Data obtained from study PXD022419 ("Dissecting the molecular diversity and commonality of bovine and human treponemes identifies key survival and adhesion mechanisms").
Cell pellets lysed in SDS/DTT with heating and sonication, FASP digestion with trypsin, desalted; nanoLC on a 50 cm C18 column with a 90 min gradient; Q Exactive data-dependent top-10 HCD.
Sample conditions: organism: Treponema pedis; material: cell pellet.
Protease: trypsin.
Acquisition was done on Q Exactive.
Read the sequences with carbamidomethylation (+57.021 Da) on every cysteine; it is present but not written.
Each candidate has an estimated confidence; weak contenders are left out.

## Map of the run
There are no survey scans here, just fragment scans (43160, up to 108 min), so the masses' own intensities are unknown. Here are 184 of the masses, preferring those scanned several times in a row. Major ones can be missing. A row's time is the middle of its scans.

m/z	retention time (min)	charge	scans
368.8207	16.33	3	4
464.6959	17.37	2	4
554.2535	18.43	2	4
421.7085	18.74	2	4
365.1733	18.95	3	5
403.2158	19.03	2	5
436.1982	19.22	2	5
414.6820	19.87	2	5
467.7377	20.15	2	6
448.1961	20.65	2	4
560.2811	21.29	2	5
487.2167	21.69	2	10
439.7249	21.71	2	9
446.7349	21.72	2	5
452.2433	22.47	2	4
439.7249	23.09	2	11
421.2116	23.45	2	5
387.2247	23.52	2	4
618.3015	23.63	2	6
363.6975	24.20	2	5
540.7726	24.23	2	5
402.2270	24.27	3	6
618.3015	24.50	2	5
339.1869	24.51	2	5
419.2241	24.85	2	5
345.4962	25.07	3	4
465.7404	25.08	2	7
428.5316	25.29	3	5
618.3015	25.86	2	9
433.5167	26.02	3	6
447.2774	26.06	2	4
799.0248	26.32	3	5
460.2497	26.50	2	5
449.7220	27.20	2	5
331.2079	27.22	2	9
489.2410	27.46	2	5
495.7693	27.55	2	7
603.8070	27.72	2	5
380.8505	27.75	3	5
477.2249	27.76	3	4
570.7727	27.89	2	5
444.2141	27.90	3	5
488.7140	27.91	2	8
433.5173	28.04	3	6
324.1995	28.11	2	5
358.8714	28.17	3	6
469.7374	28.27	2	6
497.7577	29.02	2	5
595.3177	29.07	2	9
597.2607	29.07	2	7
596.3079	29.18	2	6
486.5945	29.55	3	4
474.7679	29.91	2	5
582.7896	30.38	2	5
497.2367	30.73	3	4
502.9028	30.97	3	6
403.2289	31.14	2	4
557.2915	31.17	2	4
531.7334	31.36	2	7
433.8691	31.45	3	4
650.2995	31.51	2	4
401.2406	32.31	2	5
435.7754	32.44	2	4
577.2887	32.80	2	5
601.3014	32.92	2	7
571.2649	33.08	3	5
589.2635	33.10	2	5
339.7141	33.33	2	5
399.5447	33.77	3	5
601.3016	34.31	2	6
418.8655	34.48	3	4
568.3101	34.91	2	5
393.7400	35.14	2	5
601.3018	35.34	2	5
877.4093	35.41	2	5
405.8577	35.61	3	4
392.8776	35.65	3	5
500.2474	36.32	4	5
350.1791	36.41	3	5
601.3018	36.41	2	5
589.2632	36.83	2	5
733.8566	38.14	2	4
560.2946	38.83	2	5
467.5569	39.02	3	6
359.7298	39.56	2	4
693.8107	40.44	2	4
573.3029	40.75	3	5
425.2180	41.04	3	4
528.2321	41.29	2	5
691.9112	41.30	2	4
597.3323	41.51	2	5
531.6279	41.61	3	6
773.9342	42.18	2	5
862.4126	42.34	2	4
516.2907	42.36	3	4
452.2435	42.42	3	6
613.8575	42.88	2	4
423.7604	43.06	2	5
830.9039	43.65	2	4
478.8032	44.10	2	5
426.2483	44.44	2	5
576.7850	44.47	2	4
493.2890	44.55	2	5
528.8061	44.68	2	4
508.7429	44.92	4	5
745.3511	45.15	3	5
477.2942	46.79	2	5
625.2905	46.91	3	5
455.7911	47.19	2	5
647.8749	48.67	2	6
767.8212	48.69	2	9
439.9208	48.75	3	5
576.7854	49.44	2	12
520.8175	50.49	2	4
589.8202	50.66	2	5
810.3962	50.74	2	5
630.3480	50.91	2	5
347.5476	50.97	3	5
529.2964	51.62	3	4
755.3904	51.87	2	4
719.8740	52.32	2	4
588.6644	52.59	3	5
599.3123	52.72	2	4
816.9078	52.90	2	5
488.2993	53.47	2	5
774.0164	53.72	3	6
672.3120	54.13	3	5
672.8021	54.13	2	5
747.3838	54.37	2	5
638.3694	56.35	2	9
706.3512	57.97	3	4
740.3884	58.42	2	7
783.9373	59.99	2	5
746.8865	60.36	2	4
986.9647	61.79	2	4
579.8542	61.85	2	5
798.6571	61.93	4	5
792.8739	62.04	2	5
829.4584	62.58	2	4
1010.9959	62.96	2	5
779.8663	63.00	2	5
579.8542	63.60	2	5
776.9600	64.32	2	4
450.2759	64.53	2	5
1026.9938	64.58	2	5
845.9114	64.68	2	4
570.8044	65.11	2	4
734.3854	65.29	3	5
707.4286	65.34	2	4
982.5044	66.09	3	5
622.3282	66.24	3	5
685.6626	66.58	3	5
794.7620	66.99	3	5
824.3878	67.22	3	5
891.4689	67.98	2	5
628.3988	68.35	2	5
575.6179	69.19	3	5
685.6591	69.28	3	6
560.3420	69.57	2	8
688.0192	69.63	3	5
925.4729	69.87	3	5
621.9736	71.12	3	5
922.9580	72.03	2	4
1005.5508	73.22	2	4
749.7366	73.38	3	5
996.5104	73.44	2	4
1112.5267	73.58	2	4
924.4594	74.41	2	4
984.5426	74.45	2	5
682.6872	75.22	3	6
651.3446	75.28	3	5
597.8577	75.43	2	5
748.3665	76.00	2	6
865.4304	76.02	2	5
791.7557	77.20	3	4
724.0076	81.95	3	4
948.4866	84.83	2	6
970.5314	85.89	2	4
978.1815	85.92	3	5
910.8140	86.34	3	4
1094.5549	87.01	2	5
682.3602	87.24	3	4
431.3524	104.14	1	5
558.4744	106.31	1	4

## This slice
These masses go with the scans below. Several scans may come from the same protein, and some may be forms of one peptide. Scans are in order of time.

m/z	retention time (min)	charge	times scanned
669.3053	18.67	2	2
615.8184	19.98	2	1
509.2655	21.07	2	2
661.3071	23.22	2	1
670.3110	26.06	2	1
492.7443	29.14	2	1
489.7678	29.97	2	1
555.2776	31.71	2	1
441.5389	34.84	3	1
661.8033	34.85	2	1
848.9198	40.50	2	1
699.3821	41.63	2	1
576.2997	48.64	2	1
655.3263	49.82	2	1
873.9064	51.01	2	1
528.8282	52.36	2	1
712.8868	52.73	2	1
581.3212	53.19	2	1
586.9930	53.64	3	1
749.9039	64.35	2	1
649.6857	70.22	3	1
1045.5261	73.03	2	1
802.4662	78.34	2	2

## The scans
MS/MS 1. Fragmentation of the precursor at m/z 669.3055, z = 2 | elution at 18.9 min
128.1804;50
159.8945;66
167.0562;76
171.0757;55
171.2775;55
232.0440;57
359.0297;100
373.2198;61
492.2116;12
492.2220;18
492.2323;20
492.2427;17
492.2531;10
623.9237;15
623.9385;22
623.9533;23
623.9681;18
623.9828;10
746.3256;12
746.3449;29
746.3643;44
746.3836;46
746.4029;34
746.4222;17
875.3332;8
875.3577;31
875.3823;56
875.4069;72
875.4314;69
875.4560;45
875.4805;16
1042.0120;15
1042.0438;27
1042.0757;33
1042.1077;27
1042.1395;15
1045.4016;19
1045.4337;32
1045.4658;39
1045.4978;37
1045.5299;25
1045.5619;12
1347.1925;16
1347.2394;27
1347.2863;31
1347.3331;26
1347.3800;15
Match: IDSM(+15.99)ESQGTTPR
Reliability: fairly high, 90%
Ion assignments: 373.22 [y3 +TPR] | 746.38 [y7] | 875.43 [y8 +E] | 1045.50 [y10-CH4SO]

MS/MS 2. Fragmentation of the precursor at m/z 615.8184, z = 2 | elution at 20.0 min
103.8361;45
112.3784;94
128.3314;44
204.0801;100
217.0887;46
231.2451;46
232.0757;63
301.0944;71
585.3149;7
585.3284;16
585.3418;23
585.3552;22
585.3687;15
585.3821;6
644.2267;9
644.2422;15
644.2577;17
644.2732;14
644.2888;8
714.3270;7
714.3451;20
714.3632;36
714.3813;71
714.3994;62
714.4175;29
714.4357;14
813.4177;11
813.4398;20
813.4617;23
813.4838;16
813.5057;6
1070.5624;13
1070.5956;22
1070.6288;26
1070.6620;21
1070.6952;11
Match: CASVVENKPAR
Reliability: high, 99%
Ion assignments: 585.34 [y5] | 714.38 [y6 +E] | 813.46 [y7 +V] | 1070.60 [y10 +ASV] | 232.08 [b2 +CA] | 301.09 [b3-H2O] | 204.08 [a2]

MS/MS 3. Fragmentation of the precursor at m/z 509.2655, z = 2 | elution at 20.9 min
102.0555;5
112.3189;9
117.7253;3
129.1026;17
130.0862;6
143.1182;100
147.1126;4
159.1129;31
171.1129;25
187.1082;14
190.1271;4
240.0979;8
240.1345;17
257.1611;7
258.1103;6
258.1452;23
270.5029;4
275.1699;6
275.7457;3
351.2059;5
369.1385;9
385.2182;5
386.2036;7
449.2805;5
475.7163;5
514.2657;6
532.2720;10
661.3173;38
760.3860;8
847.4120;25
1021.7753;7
Match: GLSVEEQQK
Reliability: high, 99%
Ion assignments: 147.11 [y1 +K] | 275.17 [y2 +Q] | 532.27 [y4 +EQ] | 661.32 [y5 +E] | 760.39 [y6 +V] | 847.41 [y7 +S] | 171.11 [b2 +GL] | 258.15 [b3 +S] | 129.10 [y1-H2O] | 130.09 [y1-NH3] | 257.16 [y2-H2O] | 385.22 [y3-H2O] | 386.20 [y3-NH3] | 514.27 [y4-H2O] | 240.13 [b3-H2O] | 143.12 [a2] | 159.11 [int. SV-CO] | 187.11 [int. SV] | 240.10 [int. EQ-H2O] | 258.11 [int. EQ] | 102.06 [immonium E]

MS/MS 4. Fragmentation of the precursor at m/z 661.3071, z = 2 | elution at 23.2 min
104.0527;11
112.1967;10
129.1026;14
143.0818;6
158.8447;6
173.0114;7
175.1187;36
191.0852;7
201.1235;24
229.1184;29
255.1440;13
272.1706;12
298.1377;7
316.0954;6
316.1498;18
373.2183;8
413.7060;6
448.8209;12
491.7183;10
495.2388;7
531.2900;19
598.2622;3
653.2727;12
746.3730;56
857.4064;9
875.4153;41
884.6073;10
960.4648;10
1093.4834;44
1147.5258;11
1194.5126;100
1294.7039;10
Relative to scan 1, this peptide measures about 16.00 Da lighter. Shared peaks include that scan's y3, y7 and y8.
Match: IDSMESQGTTPR
Reliability: high, 99%
Ion assignments: 175.12 [y1 +R] | 272.17 [y2 +P] | 373.22 [y3 +T] | 531.29 [y5 +GT] | 746.37 [y7 +SQ] | 875.42 [y8 +E] | 1093.48 [y10 +SM] | 229.12 [b2 +ID] | 316.15 [b3 +S] | 255.14 [y2-NH3] | 857.41 [y8-H2O] | 298.14 [b3-H2O] | 201.12 [a2] | 104.05 [immonium M]

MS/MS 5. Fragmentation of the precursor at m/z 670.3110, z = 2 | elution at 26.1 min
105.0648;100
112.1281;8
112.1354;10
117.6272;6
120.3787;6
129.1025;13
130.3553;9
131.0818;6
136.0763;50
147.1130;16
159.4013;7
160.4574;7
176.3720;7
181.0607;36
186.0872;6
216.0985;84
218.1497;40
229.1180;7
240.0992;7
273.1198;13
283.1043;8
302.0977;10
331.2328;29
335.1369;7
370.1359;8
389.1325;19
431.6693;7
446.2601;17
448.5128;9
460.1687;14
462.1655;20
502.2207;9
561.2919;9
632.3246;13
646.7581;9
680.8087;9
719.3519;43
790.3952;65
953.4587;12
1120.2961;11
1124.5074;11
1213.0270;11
Match: SQGNYASADDIAK
Reliability: high, 99%
Ion assignments: 147.11 [y1 +K] | 218.15 [y2 +A] | 331.23 [y3 +I] | 446.26 [y4 +D] | 561.29 [y5 +D] | 632.32 [y6 +A] | 719.35 [y7 +S] | 790.40 [y8 +A] | 953.46 [y9 +Y] | 216.10 [b2 +SQ] | 273.12 [b3 +G] | 129.10 [y1-H2O] | 370.14 [b4-NH3] | 186.09 [int. QG] | 229.12 [int. DI] | 302.10 [int. ADD] | 335.14 [int. GNY] | 389.13 [int. SADD] | 136.08 [immonium Y]

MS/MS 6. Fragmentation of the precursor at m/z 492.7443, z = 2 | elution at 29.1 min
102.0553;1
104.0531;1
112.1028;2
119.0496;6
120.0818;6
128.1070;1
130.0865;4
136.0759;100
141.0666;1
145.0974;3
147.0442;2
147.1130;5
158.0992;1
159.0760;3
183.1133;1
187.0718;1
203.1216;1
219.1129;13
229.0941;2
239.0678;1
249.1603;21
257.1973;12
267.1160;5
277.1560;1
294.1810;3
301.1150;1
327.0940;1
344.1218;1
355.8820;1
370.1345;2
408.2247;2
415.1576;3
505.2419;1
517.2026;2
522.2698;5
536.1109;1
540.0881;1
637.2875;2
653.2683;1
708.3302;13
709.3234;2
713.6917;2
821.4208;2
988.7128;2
Match: YLADNNFK
Reliability: high, 99%
Ion assignments: 147.11 [y1 +K] | 294.18 [y2 +F] | 408.22 [y3 +N] | 522.27 [y4 +N] | 637.29 [y5 +D] | 708.33 [y6 +A] | 821.42 [y7 +L] | 277.16 [b2 +YL] | 130.09 [y1-NH3] | 505.24 [y4-NH3] | 249.16 [a2] | 159.08 [int. AD-CO] | 187.07 [int. AD] | 229.09 [int. NN] | 301.12 [int. ADN] | 344.12 [int. DNN] | 415.16 [int. ADNN] | 120.08 [immonium F] | 136.08 [immonium Y]

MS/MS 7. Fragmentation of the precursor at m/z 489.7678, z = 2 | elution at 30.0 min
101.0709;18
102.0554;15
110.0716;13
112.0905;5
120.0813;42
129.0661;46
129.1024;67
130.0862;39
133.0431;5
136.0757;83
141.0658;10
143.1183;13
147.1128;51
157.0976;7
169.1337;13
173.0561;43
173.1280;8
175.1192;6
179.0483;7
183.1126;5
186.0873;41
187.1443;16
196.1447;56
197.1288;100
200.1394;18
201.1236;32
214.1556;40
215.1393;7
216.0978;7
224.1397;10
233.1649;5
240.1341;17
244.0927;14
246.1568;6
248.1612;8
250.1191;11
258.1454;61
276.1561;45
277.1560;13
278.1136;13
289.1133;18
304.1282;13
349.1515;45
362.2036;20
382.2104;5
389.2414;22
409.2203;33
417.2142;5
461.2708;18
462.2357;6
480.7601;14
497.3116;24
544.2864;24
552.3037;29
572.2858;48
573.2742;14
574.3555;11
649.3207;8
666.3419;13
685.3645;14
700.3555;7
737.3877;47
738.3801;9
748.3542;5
Match: QIANYIEK
Reliability: high, 99%
Ion assignments: 147.11 [y1 +K] | 276.16 [y2 +E] | 389.24 [y3 +I] | 552.30 [y4 +Y] | 666.34 [y5 +N] | 737.39 [y6 +A] | 129.10 [y1-H2O] | 130.09 [y1-NH3] | 258.15 [y2-H2O] | 649.32 [y5-NH3] | 224.14 [b2-H2O] | 409.22 [b4-H2O] | 572.29 [b5-H2O] | 573.27 [b5-NH3] | 685.36 [b6-H2O] | 101.07 [a1] | 214.16 [a2] | 480.76 [p-H2O++] | 186.09 [int. AN] | 250.12 [int. NY-CO] | 277.16 [int. YI] | 278.11 [int. NY] | 349.15 [int. ANY] | 462.24 [int. IANY] | 102.06 [immonium E] | 136.08 [immonium Y]

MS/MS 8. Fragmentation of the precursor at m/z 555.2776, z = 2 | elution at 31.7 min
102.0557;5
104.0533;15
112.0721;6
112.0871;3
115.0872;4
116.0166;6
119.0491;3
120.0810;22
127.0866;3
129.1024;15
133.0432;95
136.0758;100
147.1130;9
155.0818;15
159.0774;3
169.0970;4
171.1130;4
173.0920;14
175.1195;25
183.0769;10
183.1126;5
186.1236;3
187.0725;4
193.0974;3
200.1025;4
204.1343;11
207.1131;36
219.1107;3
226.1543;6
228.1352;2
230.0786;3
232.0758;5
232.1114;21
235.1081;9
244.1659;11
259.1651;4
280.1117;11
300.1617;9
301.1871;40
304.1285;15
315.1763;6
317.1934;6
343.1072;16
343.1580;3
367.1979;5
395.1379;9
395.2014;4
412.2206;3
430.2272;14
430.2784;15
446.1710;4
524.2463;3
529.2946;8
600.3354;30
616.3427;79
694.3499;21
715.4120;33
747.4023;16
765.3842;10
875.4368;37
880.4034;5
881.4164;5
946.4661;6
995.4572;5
Match: YACVGEIAAR
Reliability: high, 99%
Ion assignments: 175.12 [y1 +R] | 317.19 [y3 +AA] | 430.28 [y4 +I] | 616.34 [y6 +GE] | 715.41 [y7 +V] | 875.44 [y8 +C] | 235.11 [b2 +YA] | 395.14 [b3 +C] | 207.11 [a2] | 159.08 [int. GE-CO] | 187.07 [int. GE] | 232.08 [int. AC] | 446.17 [int. CVGE] | 102.06 [immonium E] | 112.09 [immonium R-NH3] | 133.04 [immonium C(cam)] | 136.08 [immonium Y]
Likely also present: EACFAVEGPK, 2+, precursor 554.26. Ions: 147.11 [y1] | 244.17 [y2] | 301.19 [y3] | 430.23 [y4] | 600.34 [y6] | 747.40 [y7]

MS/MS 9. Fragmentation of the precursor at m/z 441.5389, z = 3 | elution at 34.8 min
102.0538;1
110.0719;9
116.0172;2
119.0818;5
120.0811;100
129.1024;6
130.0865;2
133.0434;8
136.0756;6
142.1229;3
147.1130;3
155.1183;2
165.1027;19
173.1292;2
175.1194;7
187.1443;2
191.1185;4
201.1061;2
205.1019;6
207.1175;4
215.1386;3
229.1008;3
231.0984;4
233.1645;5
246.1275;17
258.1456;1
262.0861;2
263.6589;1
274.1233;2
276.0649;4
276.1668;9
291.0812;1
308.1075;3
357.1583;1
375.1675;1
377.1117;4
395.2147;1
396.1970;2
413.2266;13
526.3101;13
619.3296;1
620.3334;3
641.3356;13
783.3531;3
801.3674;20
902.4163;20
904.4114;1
Match: FCLTCDIHTR
Reliability: high, 99%
Ion assignments: 175.12 [y1 +R] | 276.17 [y2 +T] | 413.23 [y3 +H] | 207.12 [y3++] | 526.31 [y4 +I] | 263.66 [y4++] | 641.34 [y5 +D] | 801.37 [y6 +C] | 902.42 [y7 +T] | 308.11 [b2 +FC] | 395.21 [y3-H2O] | 396.20 [y3-NH3] | 783.35 [y6-H2O] | 187.14 [int. LT-CO] | 215.14 [int. LT] | 246.13 [int. CL-CO] | 262.09 [int. TC] | 274.12 [int. CL] | 276.06 [int. CD] | 357.16 [int. CLT-H2O] | 375.17 [int. CLT] | 377.11 [int. TCD] | 110.07 [immonium H] | 120.08 [immonium F] | 133.04 [immonium C(cam)]

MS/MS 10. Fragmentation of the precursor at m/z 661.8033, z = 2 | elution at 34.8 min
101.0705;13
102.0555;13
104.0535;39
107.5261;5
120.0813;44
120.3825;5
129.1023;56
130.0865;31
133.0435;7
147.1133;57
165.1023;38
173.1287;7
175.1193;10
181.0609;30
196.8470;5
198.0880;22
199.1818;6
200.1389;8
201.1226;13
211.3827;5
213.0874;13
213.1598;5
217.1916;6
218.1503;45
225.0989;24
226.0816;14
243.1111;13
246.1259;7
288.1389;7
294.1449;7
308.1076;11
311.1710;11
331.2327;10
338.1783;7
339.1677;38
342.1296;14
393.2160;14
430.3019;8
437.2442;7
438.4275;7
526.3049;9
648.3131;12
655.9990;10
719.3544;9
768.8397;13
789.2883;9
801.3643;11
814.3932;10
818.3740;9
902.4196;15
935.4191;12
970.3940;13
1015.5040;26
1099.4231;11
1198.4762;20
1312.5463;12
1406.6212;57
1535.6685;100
The same neutral mass as scan 9, in a different charge state and at about the same time. Recurring here: scan 9's b2, y1, y4, y6 and y7.
Match: FCLTCDIHTR
Reliability: fairly high, 90%
Ion assignments: 175.12 [y1 +R] | 526.30 [y4 +IHT] | 801.36 [y6 +CD] | 902.42 [y7 +T] | 1015.50 [y8 +L] | 308.11 [b2 +FC] | 120.08 [immonium F] | 133.04 [immonium C(cam)]

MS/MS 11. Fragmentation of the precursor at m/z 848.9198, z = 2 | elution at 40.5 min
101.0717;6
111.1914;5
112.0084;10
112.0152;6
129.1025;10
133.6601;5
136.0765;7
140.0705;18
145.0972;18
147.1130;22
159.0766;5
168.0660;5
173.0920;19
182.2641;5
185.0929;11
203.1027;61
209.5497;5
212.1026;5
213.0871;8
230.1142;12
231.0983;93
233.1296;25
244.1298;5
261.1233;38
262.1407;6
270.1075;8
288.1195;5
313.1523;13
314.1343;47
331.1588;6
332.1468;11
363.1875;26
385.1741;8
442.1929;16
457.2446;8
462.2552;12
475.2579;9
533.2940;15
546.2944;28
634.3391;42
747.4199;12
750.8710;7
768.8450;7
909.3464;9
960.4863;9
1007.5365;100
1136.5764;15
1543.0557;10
Match: TETAGTEPYITAVTDK
Reliability: high, 99%
Ion assignments: 147.11 [y1 +K] | 262.14 [y2 +D] | 363.19 [y3 +T] | 462.26 [y4 +V] | 533.29 [y5 +A] | 634.34 [y6 +T] | 747.42 [y7 +I] | 1007.54 [y9 +PY] | 1136.58 [y10 +E] | 231.10 [b2 +TE] | 332.15 [b3 +T] | 129.10 [y1-H2O] | 244.13 [y2-H2O] | 213.09 [b2-H2O] | 314.13 [b3-H2O] | 385.17 [b4-H2O] | 442.19 [b5-H2O] | 203.10 [a2] | 145.10 [int. TA-CO] | 159.08 [int. GT] | 173.09 [int. TA] | 212.10 [int. TAG-H2O] | 230.11 [int. TAG] | 233.13 [int. PY-CO] | 261.12 [int. PY] | 270.11 [int. GTE-H2O] | 288.12 [int. GTE] | 331.16 [int. TAGT] | 475.26 [int. PYIT] | 546.29 [int. PYITA] | 136.08 [immonium Y]

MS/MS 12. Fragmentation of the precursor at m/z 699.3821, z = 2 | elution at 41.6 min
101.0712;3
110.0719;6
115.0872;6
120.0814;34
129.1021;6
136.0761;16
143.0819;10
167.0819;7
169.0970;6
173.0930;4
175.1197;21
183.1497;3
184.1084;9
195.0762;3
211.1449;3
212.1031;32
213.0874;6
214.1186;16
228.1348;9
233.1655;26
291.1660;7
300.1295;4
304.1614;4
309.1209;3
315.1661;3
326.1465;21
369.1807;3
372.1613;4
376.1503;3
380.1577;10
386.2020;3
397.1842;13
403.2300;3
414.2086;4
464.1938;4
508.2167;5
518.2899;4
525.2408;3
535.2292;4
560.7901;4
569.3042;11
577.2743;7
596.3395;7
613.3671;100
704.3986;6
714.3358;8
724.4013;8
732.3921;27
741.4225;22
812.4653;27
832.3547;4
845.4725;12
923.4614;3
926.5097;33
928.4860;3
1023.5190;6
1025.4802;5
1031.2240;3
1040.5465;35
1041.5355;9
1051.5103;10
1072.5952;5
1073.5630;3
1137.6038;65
Match: LFPNNAQPIVER
Reliability: high, 99%
Ion assignments: 175.12 [y1 +R] | 304.16 [y2 +E] | 403.23 [y3 +V] | 613.37 [y5 +PI] | 741.42 [y6 +Q] | 812.47 [y7 +A] | 926.51 [y8 +N] | 1040.55 [y9 +N] | 1137.60 [y10 +P] | 569.30 [y10++] | 386.20 [y3-NH3] | 596.34 [y5-NH3] | 724.40 [y6-NH3] | 1023.52 [y9-NH3] | 560.79 [y10-NH3++] | 233.17 [a2] | 183.15 [int. PI-CO] | 184.11 [int. PN-CO] | 211.14 [int. PI] | 212.10 [int. PN] | 300.13 [int. NNA] | 326.15 [int. PNN] | 397.18 [int. PNNA] | 525.24 [int. PNNAQ] | 101.07 [immonium Q] | 120.08 [immonium F]
Likely also present: AAAINIIPSTTGAAK, 2+, precursor 699.90. Ions: 143.08 [b2] | 214.12 [b3] | 732.39 [y8] | 845.47 [y9] | 1072.60 [y11]

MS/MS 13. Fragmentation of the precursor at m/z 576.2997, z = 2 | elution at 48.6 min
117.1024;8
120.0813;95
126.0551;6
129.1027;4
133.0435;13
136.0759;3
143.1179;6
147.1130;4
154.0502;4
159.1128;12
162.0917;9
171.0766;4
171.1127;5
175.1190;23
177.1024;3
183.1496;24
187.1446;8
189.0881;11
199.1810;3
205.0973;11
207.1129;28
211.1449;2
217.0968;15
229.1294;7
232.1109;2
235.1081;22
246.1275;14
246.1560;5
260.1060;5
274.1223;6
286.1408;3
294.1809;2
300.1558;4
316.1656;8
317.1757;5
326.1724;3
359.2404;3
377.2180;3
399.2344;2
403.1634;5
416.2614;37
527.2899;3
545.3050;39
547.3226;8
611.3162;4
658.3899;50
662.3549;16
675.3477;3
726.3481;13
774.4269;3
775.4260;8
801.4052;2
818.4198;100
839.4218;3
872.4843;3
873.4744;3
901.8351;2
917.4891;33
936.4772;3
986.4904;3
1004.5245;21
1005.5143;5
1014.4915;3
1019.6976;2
Match: FSVCLEGIAR
Reliability: high, 99%
Ion assignments: 175.12 [y1 +R] | 246.16 [y2 +A] | 359.24 [y3 +I] | 416.26 [y4 +G] | 545.31 [y5 +E] | 658.39 [y6 +L] | 818.42 [y7 +C] | 917.49 [y8 +V] | 1004.52 [y9 +S] | 235.11 [b2 +FS] | 229.13 [y2-NH3] | 399.23 [y4-NH3] | 527.29 [y5-H2O] | 217.10 [b2-H2O] | 316.17 [b3-H2O] | 207.11 [a2] | 143.12 [int. GI-CO] | 171.11 [int. GI] | 232.11 [int. VC-CO] | 246.13 [int. CL-CO] | 260.11 [int. VC] | 274.12 [int. CL] | 300.16 [int. LEG] | 403.16 [int. CLE] | 120.08 [immonium F] | 133.04 [immonium C(cam)]

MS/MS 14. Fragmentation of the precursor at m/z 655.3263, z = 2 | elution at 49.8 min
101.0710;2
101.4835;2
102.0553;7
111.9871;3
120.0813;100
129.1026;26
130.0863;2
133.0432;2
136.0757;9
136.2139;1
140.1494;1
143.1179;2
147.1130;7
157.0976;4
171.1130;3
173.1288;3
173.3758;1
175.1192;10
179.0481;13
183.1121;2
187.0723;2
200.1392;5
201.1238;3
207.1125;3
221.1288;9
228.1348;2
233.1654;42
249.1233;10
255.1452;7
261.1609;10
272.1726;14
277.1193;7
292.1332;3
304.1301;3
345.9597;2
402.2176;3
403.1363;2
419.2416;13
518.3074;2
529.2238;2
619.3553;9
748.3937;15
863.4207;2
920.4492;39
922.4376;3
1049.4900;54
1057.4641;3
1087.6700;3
Match: LFEGDETVFPR
Reliability: high, 99%
Ion assignments: 175.12 [y1 +R] | 272.17 [y2 +P] | 419.24 [y3 +F] | 518.31 [y4 +V] | 619.36 [y5 +T] | 748.39 [y6 +E] | 863.42 [y7 +D] | 920.45 [y8 +G] | 1049.49 [y9 +E] | 261.16 [b2 +LF] | 255.15 [y2-NH3] | 402.22 [y3-NH3] | 233.17 [a2] | 173.13 [int. TV-CO] | 183.11 [int. TV-H2O] | 187.07 [int. EG] | 201.12 [int. TV] | 249.12 [int. FE-CO] | 277.12 [int. FE] | 102.06 [immonium E] | 120.08 [immonium F]

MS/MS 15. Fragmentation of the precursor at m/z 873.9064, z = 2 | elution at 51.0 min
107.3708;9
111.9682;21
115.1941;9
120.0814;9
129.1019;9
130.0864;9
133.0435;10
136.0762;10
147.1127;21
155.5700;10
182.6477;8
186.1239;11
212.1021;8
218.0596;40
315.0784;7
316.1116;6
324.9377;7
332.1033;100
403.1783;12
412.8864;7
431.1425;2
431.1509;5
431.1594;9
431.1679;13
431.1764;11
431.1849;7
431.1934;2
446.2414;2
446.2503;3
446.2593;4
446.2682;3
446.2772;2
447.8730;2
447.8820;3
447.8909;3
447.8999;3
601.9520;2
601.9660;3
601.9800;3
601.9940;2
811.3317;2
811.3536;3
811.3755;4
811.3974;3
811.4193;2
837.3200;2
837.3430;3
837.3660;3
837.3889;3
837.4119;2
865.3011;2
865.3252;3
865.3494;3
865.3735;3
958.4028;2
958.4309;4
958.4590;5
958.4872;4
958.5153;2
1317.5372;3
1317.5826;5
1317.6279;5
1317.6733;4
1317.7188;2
Match: CGNVLSSAFSYDEAVK
Reliability: fairly high, 90%
Ion assignments: 147.11 [y1 +K] | 446.26 [y4 +EAV] | 811.38 [y7 +SYD] | 958.46 [y8 +F] | 218.06 [b2 +CG] | 332.10 [b3 +N] | 431.17 [b4 +V] | 129.10 [y1-H2O] | 130.09 [y1-NH3] | 315.08 [b3-NH3] | 133.04 [a1] | 403.18 [a4] | 865.37 [p-NH3++] | 316.11 [int. DEA] | 120.08 [immonium F] | 136.08 [immonium Y]

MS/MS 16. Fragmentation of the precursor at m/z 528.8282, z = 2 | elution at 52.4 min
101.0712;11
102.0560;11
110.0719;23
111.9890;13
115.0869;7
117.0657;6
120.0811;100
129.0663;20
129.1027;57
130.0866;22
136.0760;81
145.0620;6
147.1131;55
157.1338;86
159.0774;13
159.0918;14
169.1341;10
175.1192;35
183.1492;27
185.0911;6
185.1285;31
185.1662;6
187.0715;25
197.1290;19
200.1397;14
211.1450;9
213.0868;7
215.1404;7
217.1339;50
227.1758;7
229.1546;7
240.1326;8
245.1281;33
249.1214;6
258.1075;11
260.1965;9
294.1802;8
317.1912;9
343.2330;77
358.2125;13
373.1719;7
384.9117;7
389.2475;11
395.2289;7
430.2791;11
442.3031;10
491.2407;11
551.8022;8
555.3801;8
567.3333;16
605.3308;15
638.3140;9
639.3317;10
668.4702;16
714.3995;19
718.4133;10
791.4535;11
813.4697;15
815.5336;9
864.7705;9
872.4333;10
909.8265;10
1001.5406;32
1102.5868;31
Match: GSPFLIVPVK
Reliability: high, 99%
Ion assignments: 147.11 [y1 +K] | 343.23 [y3 +PV] | 442.30 [y4 +V] | 555.38 [y5 +I] | 668.47 [y6 +L] | 815.53 [y7 +F] | 145.06 [b2 +GS] | 129.10 [y1-H2O] | 130.09 [y1-NH3] | 229.15 [y2-NH3] | 117.07 [a2] | 358.21 [int. PFL] | 120.08 [immonium F]
Likely also present: IAGELTSTVFHIAAR, 3+, precursor 529.30. Ions: 175.12 [y1] | 185.13 [b2] | 317.19 [y3] | 430.28 [y4] | 567.33 [y5] | 714.40 [y6] | 813.47 [y7]

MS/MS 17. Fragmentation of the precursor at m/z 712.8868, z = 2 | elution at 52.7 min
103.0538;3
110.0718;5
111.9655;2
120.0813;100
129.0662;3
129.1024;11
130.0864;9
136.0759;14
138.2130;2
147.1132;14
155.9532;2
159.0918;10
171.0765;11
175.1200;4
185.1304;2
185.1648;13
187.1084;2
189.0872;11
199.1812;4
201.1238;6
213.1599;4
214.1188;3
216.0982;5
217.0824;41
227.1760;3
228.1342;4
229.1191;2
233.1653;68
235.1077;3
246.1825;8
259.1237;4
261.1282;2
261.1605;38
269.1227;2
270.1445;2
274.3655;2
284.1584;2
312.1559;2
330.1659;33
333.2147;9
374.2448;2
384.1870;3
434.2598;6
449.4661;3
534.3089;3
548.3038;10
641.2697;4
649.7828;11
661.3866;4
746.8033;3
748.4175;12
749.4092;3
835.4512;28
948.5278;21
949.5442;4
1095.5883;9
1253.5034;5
Match: TDLFLSSINTSVK
Reliability: high, 99%
Ion assignments: 147.11 [y1 +K] | 246.18 [y2 +V] | 333.21 [y3 +S] | 434.26 [y4 +T] | 548.30 [y5 +N] | 661.39 [y6 +I] | 748.42 [y7 +S] | 835.45 [y8 +S] | 948.53 [y9 +L] | 1095.59 [y10 +F] | 217.08 [b2 +TD] | 330.17 [b3 +L] | 129.10 [y1-H2O] | 130.09 [y1-NH3] | 312.16 [b3-H2O] | 189.09 [a2] | 187.11 [int. SV] | 201.12 [int. LS] | 216.10 [int. NT] | 228.13 [int. IN] | 229.12 [int. DL] | 233.17 [int. LF-CO] | 261.16 [int. LF] | 374.24 [int. LFL] | 120.08 [immonium F]

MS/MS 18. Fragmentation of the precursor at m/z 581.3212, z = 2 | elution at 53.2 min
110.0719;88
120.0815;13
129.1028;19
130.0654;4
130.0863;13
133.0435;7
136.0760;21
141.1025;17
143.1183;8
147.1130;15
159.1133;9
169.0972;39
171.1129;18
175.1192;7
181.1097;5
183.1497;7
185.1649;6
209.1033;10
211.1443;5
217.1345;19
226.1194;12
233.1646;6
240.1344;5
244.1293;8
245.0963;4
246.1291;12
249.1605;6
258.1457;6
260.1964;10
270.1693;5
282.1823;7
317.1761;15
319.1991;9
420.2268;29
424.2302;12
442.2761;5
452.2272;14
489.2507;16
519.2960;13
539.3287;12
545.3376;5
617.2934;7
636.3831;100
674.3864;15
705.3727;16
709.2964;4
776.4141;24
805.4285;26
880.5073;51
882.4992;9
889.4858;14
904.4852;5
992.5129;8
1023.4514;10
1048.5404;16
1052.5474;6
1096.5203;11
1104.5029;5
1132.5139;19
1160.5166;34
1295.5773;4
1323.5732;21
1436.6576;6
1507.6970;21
Match: IGSVMEILGSR
Reliability: fairly high, 90%
Ion assignments: 175.12 [y1 +R] | 545.34 [y5] | 674.39 [y6 +E] | 805.43 [y7 +M] | 904.49 [y8 +V] | 1048.54 [y10 +GS] | 171.11 [b2 +IG] | 258.15 [b3 +S] | 617.29 [b6 +VME] | 240.13 [b3-H2O] | 143.12 [a2]

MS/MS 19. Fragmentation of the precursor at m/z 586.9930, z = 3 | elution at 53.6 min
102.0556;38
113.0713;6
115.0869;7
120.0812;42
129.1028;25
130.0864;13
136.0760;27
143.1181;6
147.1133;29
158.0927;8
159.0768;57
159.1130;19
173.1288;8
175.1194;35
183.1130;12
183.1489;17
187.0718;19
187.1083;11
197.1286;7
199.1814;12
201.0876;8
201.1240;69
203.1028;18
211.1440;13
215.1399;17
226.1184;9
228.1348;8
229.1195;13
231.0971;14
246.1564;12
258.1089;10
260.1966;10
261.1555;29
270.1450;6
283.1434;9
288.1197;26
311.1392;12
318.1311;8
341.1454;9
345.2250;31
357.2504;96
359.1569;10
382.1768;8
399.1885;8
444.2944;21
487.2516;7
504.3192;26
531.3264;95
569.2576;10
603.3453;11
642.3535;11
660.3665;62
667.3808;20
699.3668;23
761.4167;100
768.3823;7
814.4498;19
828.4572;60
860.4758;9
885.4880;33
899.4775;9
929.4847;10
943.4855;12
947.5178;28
Match: INDKDILSVTESVVAR
Reliability: high, 99%
Ion assignments: 175.12 [y1 +R] | 246.16 [y2 +A] | 345.23 [y3 +V] | 444.29 [y4 +V] | 531.33 [y5 +S] | 660.37 [y6 +E] | 761.42 [y7 +T] | 947.52 [y9 +SV] | 228.13 [b2 +IN] | 699.37 [b6] | 899.48 [b8 +LS] | 158.09 [y1-NH3] | 642.35 [y6-H2O] | 569.26 [b5-NH3] | 318.13 [int. TES] | 102.06 [immonium E]
Likely also present: TGEAFYFPLK, 2+, precursor 586.81. Ions: 147.11 [y1] | 159.08 [b2] | 260.20 [y2] | 288.12 [b3] | 357.25 [y3] | 359.16 [b4] | 504.32 [y4] | 667.38 [y5] | 814.45 [y6] | 885.49 [y7]

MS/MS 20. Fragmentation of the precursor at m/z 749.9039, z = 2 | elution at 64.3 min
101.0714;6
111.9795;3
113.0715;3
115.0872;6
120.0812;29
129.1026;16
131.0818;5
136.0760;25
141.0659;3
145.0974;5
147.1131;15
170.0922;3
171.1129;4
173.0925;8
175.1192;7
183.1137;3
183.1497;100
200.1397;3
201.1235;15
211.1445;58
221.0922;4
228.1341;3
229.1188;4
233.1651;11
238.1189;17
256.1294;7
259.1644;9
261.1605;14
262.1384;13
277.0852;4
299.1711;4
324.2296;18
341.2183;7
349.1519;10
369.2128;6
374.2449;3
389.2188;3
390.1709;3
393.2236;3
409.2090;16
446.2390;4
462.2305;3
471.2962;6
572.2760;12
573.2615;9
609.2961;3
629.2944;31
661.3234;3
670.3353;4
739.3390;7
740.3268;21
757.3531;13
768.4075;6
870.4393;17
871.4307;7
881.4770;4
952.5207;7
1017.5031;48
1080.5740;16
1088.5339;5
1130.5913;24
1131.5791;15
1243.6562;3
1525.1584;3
Match: GTPIIFIQGYFDK
Reliability: high, 99%
Ion assignments: 147.11 [y1 +K] | 262.14 [y2 +D] | 409.21 [y3 +F] | 572.28 [y4 +Y] | 629.29 [y5 +G] | 757.35 [y6 +Q] | 870.44 [y7 +I] | 1017.50 [y8 +F] | 1130.59 [y9 +I] | 256.13 [b3 +GTP] | 369.21 [b4 +I] | 129.10 [y1-H2O] | 739.34 [y6-H2O] | 740.33 [y6-NH3] | 141.07 [b2-H2O] | 238.12 [b3-H2O] | 131.08 [a2] | 228.13 [a3] | 341.22 [a4] | 183.15 [int. PI-CO] | 211.14 [int. PI] | 221.09 [int. GY] | 233.17 [int. IF-CO] | 261.16 [int. IF] | 299.17 [int. IQG] | 324.23 [int. PII] | 349.15 [int. QGY] | 374.24 [int. IIF] | 389.22 [int. FIQ] | 446.24 [int. FIQG] | 471.30 [int. PIIF] | 101.07 [immonium Q] | 120.08 [immonium F] | 136.08 [immonium Y]

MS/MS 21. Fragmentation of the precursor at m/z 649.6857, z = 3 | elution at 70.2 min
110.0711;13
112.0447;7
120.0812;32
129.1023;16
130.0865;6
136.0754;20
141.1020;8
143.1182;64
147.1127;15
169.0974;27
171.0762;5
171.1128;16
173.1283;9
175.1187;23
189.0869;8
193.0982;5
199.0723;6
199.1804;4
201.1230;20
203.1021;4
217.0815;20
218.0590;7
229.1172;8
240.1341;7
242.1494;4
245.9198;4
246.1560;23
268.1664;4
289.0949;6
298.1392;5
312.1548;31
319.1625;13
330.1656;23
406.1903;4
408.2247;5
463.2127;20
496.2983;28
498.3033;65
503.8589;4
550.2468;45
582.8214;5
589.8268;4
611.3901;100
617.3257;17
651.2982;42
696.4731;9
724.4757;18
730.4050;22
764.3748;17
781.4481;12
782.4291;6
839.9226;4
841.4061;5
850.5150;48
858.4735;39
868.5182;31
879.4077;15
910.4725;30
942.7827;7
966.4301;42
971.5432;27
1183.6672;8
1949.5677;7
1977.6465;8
Match: RLIDLIGSLSDLTSGSGDK
Reliability: high, 99%
Ion assignments: 147.11 [y1 +K] | 319.16 [y3 +GD] | 406.19 [y4 +S] | 463.21 [y5 +G] | 550.25 [y6 +S] | 651.30 [y7 +T] | 764.37 [y8 +L] | 879.41 [y9 +D] | 966.43 [y10 +S] | 498.30 [b4] | 611.39 [b5 +L] | 724.48 [b6 +I] | 868.52 [b8 +GS] | 1183.67 [b11 +LSD] | 129.10 [y1-H2O] | 130.09 [y1-NH3] | 850.52 [b8-H2O] | 696.47 [a6] | 143.12 [int. IG-CO] | 171.08 [int. TS-H2O] | 171.11 [int. IG] | 173.13 [int. SL-CO] | 189.09 [int. TS] | 201.12 [int. SL] | 229.12 [int. ID] | 312.15 [int. DLT-H2O] | 330.17 [int. DLT]

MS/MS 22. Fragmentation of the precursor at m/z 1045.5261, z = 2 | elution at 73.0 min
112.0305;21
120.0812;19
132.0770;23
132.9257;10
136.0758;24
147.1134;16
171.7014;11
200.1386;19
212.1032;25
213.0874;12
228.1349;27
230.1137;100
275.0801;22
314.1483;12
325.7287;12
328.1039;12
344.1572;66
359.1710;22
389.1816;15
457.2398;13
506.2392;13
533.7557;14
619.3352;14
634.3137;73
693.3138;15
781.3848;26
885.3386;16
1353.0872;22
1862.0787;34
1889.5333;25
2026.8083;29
Match: TQNIYAPNFFIFPDGFAK
Reliability: fairly high, 90%
Ion assignments: 147.11 [y1 +K] | 634.31 [y6] | 781.38 [y7 +F] | 230.11 [b2 +TQ] | 344.16 [b3 +N] | 457.24 [b4 +I] | 200.14 [y2-H2O] | 212.10 [b2-H2O] | 213.09 [b2-NH3] | 228.13 [int. NI] | 359.17 [int. PNF] | 506.24 [int. PNFF] | 120.08 [immonium F] | 136.08 [immonium Y]

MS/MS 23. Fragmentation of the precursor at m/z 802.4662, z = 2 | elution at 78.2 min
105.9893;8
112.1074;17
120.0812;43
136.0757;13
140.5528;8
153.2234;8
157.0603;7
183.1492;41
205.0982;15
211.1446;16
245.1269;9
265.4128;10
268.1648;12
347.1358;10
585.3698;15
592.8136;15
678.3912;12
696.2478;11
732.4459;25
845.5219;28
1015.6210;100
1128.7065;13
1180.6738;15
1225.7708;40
Match: FGSSPIGLIFPILSR
Reliability: high, 99%
Ion assignments: 585.37 [y5] | 732.45 [y6 +F] | 845.52 [y7 +I] | 1015.62 [y9 +GL] | 1128.71 [y10 +I] | 1225.77 [y11 +P] | 205.10 [b2 +FG] | 245.13 [y2-NH3] | 183.15 [int. PI-CO] | 211.14 [int. PI] | 268.16 [int. PIG] | 120.08 [immonium F]

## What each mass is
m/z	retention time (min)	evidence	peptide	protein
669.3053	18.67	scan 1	IDSM(+15.99)ESQGTTPR	Coenzyme F420:L-glutamate ligase-like domain-containing protein (S5ZWJ7)
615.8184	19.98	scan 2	CASVVENKPAR	DUF4469 domain-containing protein (S5ZUB4)
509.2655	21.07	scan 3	GLSVEEQQK	Coenzyme F420:L-glutamate ligase-like domain-containing protein (S5ZWJ7)
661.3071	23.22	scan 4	IDSMESQGTTPR	Coenzyme F420:L-glutamate ligase-like domain-containing protein (S5ZWJ7)
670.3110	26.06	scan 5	SQGNYASADDIAK	Coenzyme F420:L-glutamate ligase-like domain-containing protein (S5ZWJ7)
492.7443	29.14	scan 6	YLADNNFK	Coenzyme F420:L-glutamate ligase-like domain-containing protein (S5ZWJ7)
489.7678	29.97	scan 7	QIANYIEK	Coenzyme F420:L-glutamate ligase-like domain-containing protein (S5ZWJ7)
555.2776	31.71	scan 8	YACVGEIAAR	CarB (S6A950)
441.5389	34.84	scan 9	FCLTCDIHTR	Coenzyme F420:L-glutamate ligase-like domain-containing protein (S5ZWJ7)
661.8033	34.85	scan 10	FCLTCDIHTR	Coenzyme F420:L-glutamate ligase-like domain-containing protein (S5ZWJ7)
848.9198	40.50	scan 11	TETAGTEPYITAVTDK	DUF4469 domain-containing protein (S5ZUB4)
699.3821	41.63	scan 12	LFPNNAQPIVER	Coenzyme F420:L-glutamate ligase-like domain-containing protein (S5ZWJ7)
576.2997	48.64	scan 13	FSVCLEGIAR	Coenzyme F420:L-glutamate ligase-like domain-containing protein (S5ZWJ7)
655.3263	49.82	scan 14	LFEGDETVFPR	CarB (S6A950)
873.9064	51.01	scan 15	CGNVLSSAFSYDEAVK	CarB (S6A950)
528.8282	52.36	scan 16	GSPFLIVPVK	CarB (S6A950)
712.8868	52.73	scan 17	TDLFLSSINTSVK	CarB (S6A950)
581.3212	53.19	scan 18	IGSVMEILGSR	DUF4469 domain-containing protein (S5ZUB4)
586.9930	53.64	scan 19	INDKDILSVTESVVAR	Coenzyme F420:L-glutamate ligase-like domain-containing protein (S5ZWJ7)
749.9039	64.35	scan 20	GTPIIFIQGYFDK	Coenzyme F420:L-glutamate ligase-like domain-containing protein (S5ZWJ7)
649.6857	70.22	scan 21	RLIDLIGSLSDLTSGSGDK	Coenzyme F420:L-glutamate ligase-like domain-containing protein (S5ZWJ7)
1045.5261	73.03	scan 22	TQNIYAPNFFIFPDGFAK	CarB (S6A950)
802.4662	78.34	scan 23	FGSSPIGLIFPILSR	Coenzyme F420:L-glutamate ligase-like domain-containing protein (S5ZWJ7)

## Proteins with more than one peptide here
- Scans 1, 3, 4, 5, 6, 7, 9, 10, 12, 13, 19, 20, 21 and 23: 12 peptides of Coenzyme F420:L-glutamate ligase-like domain-containing protein (TPE_2291, S5ZWJ7, Treponema pedis). These scans cover residues 42-70, 76-90, 93-102, 193-202, 252-263, 320-344 and 353-396 of its 399 residues.
- Scans 2, 11 and 18: 3 peptides of DUF4469 domain-containing protein (TPE_1290, S5ZUB4, Treponema pedis). These scans cover residues 21-36, 46-56 and 79-89 of its 135 residues.
- Scans 8, 14, 15, 16, 17 and 22: 6 peptides of CarB (TPE_2487, S6A950, Treponema pedis). These scans cover residues 280-289, 327-336, 423-433, 439-454 and 474-504 of its 600 residues.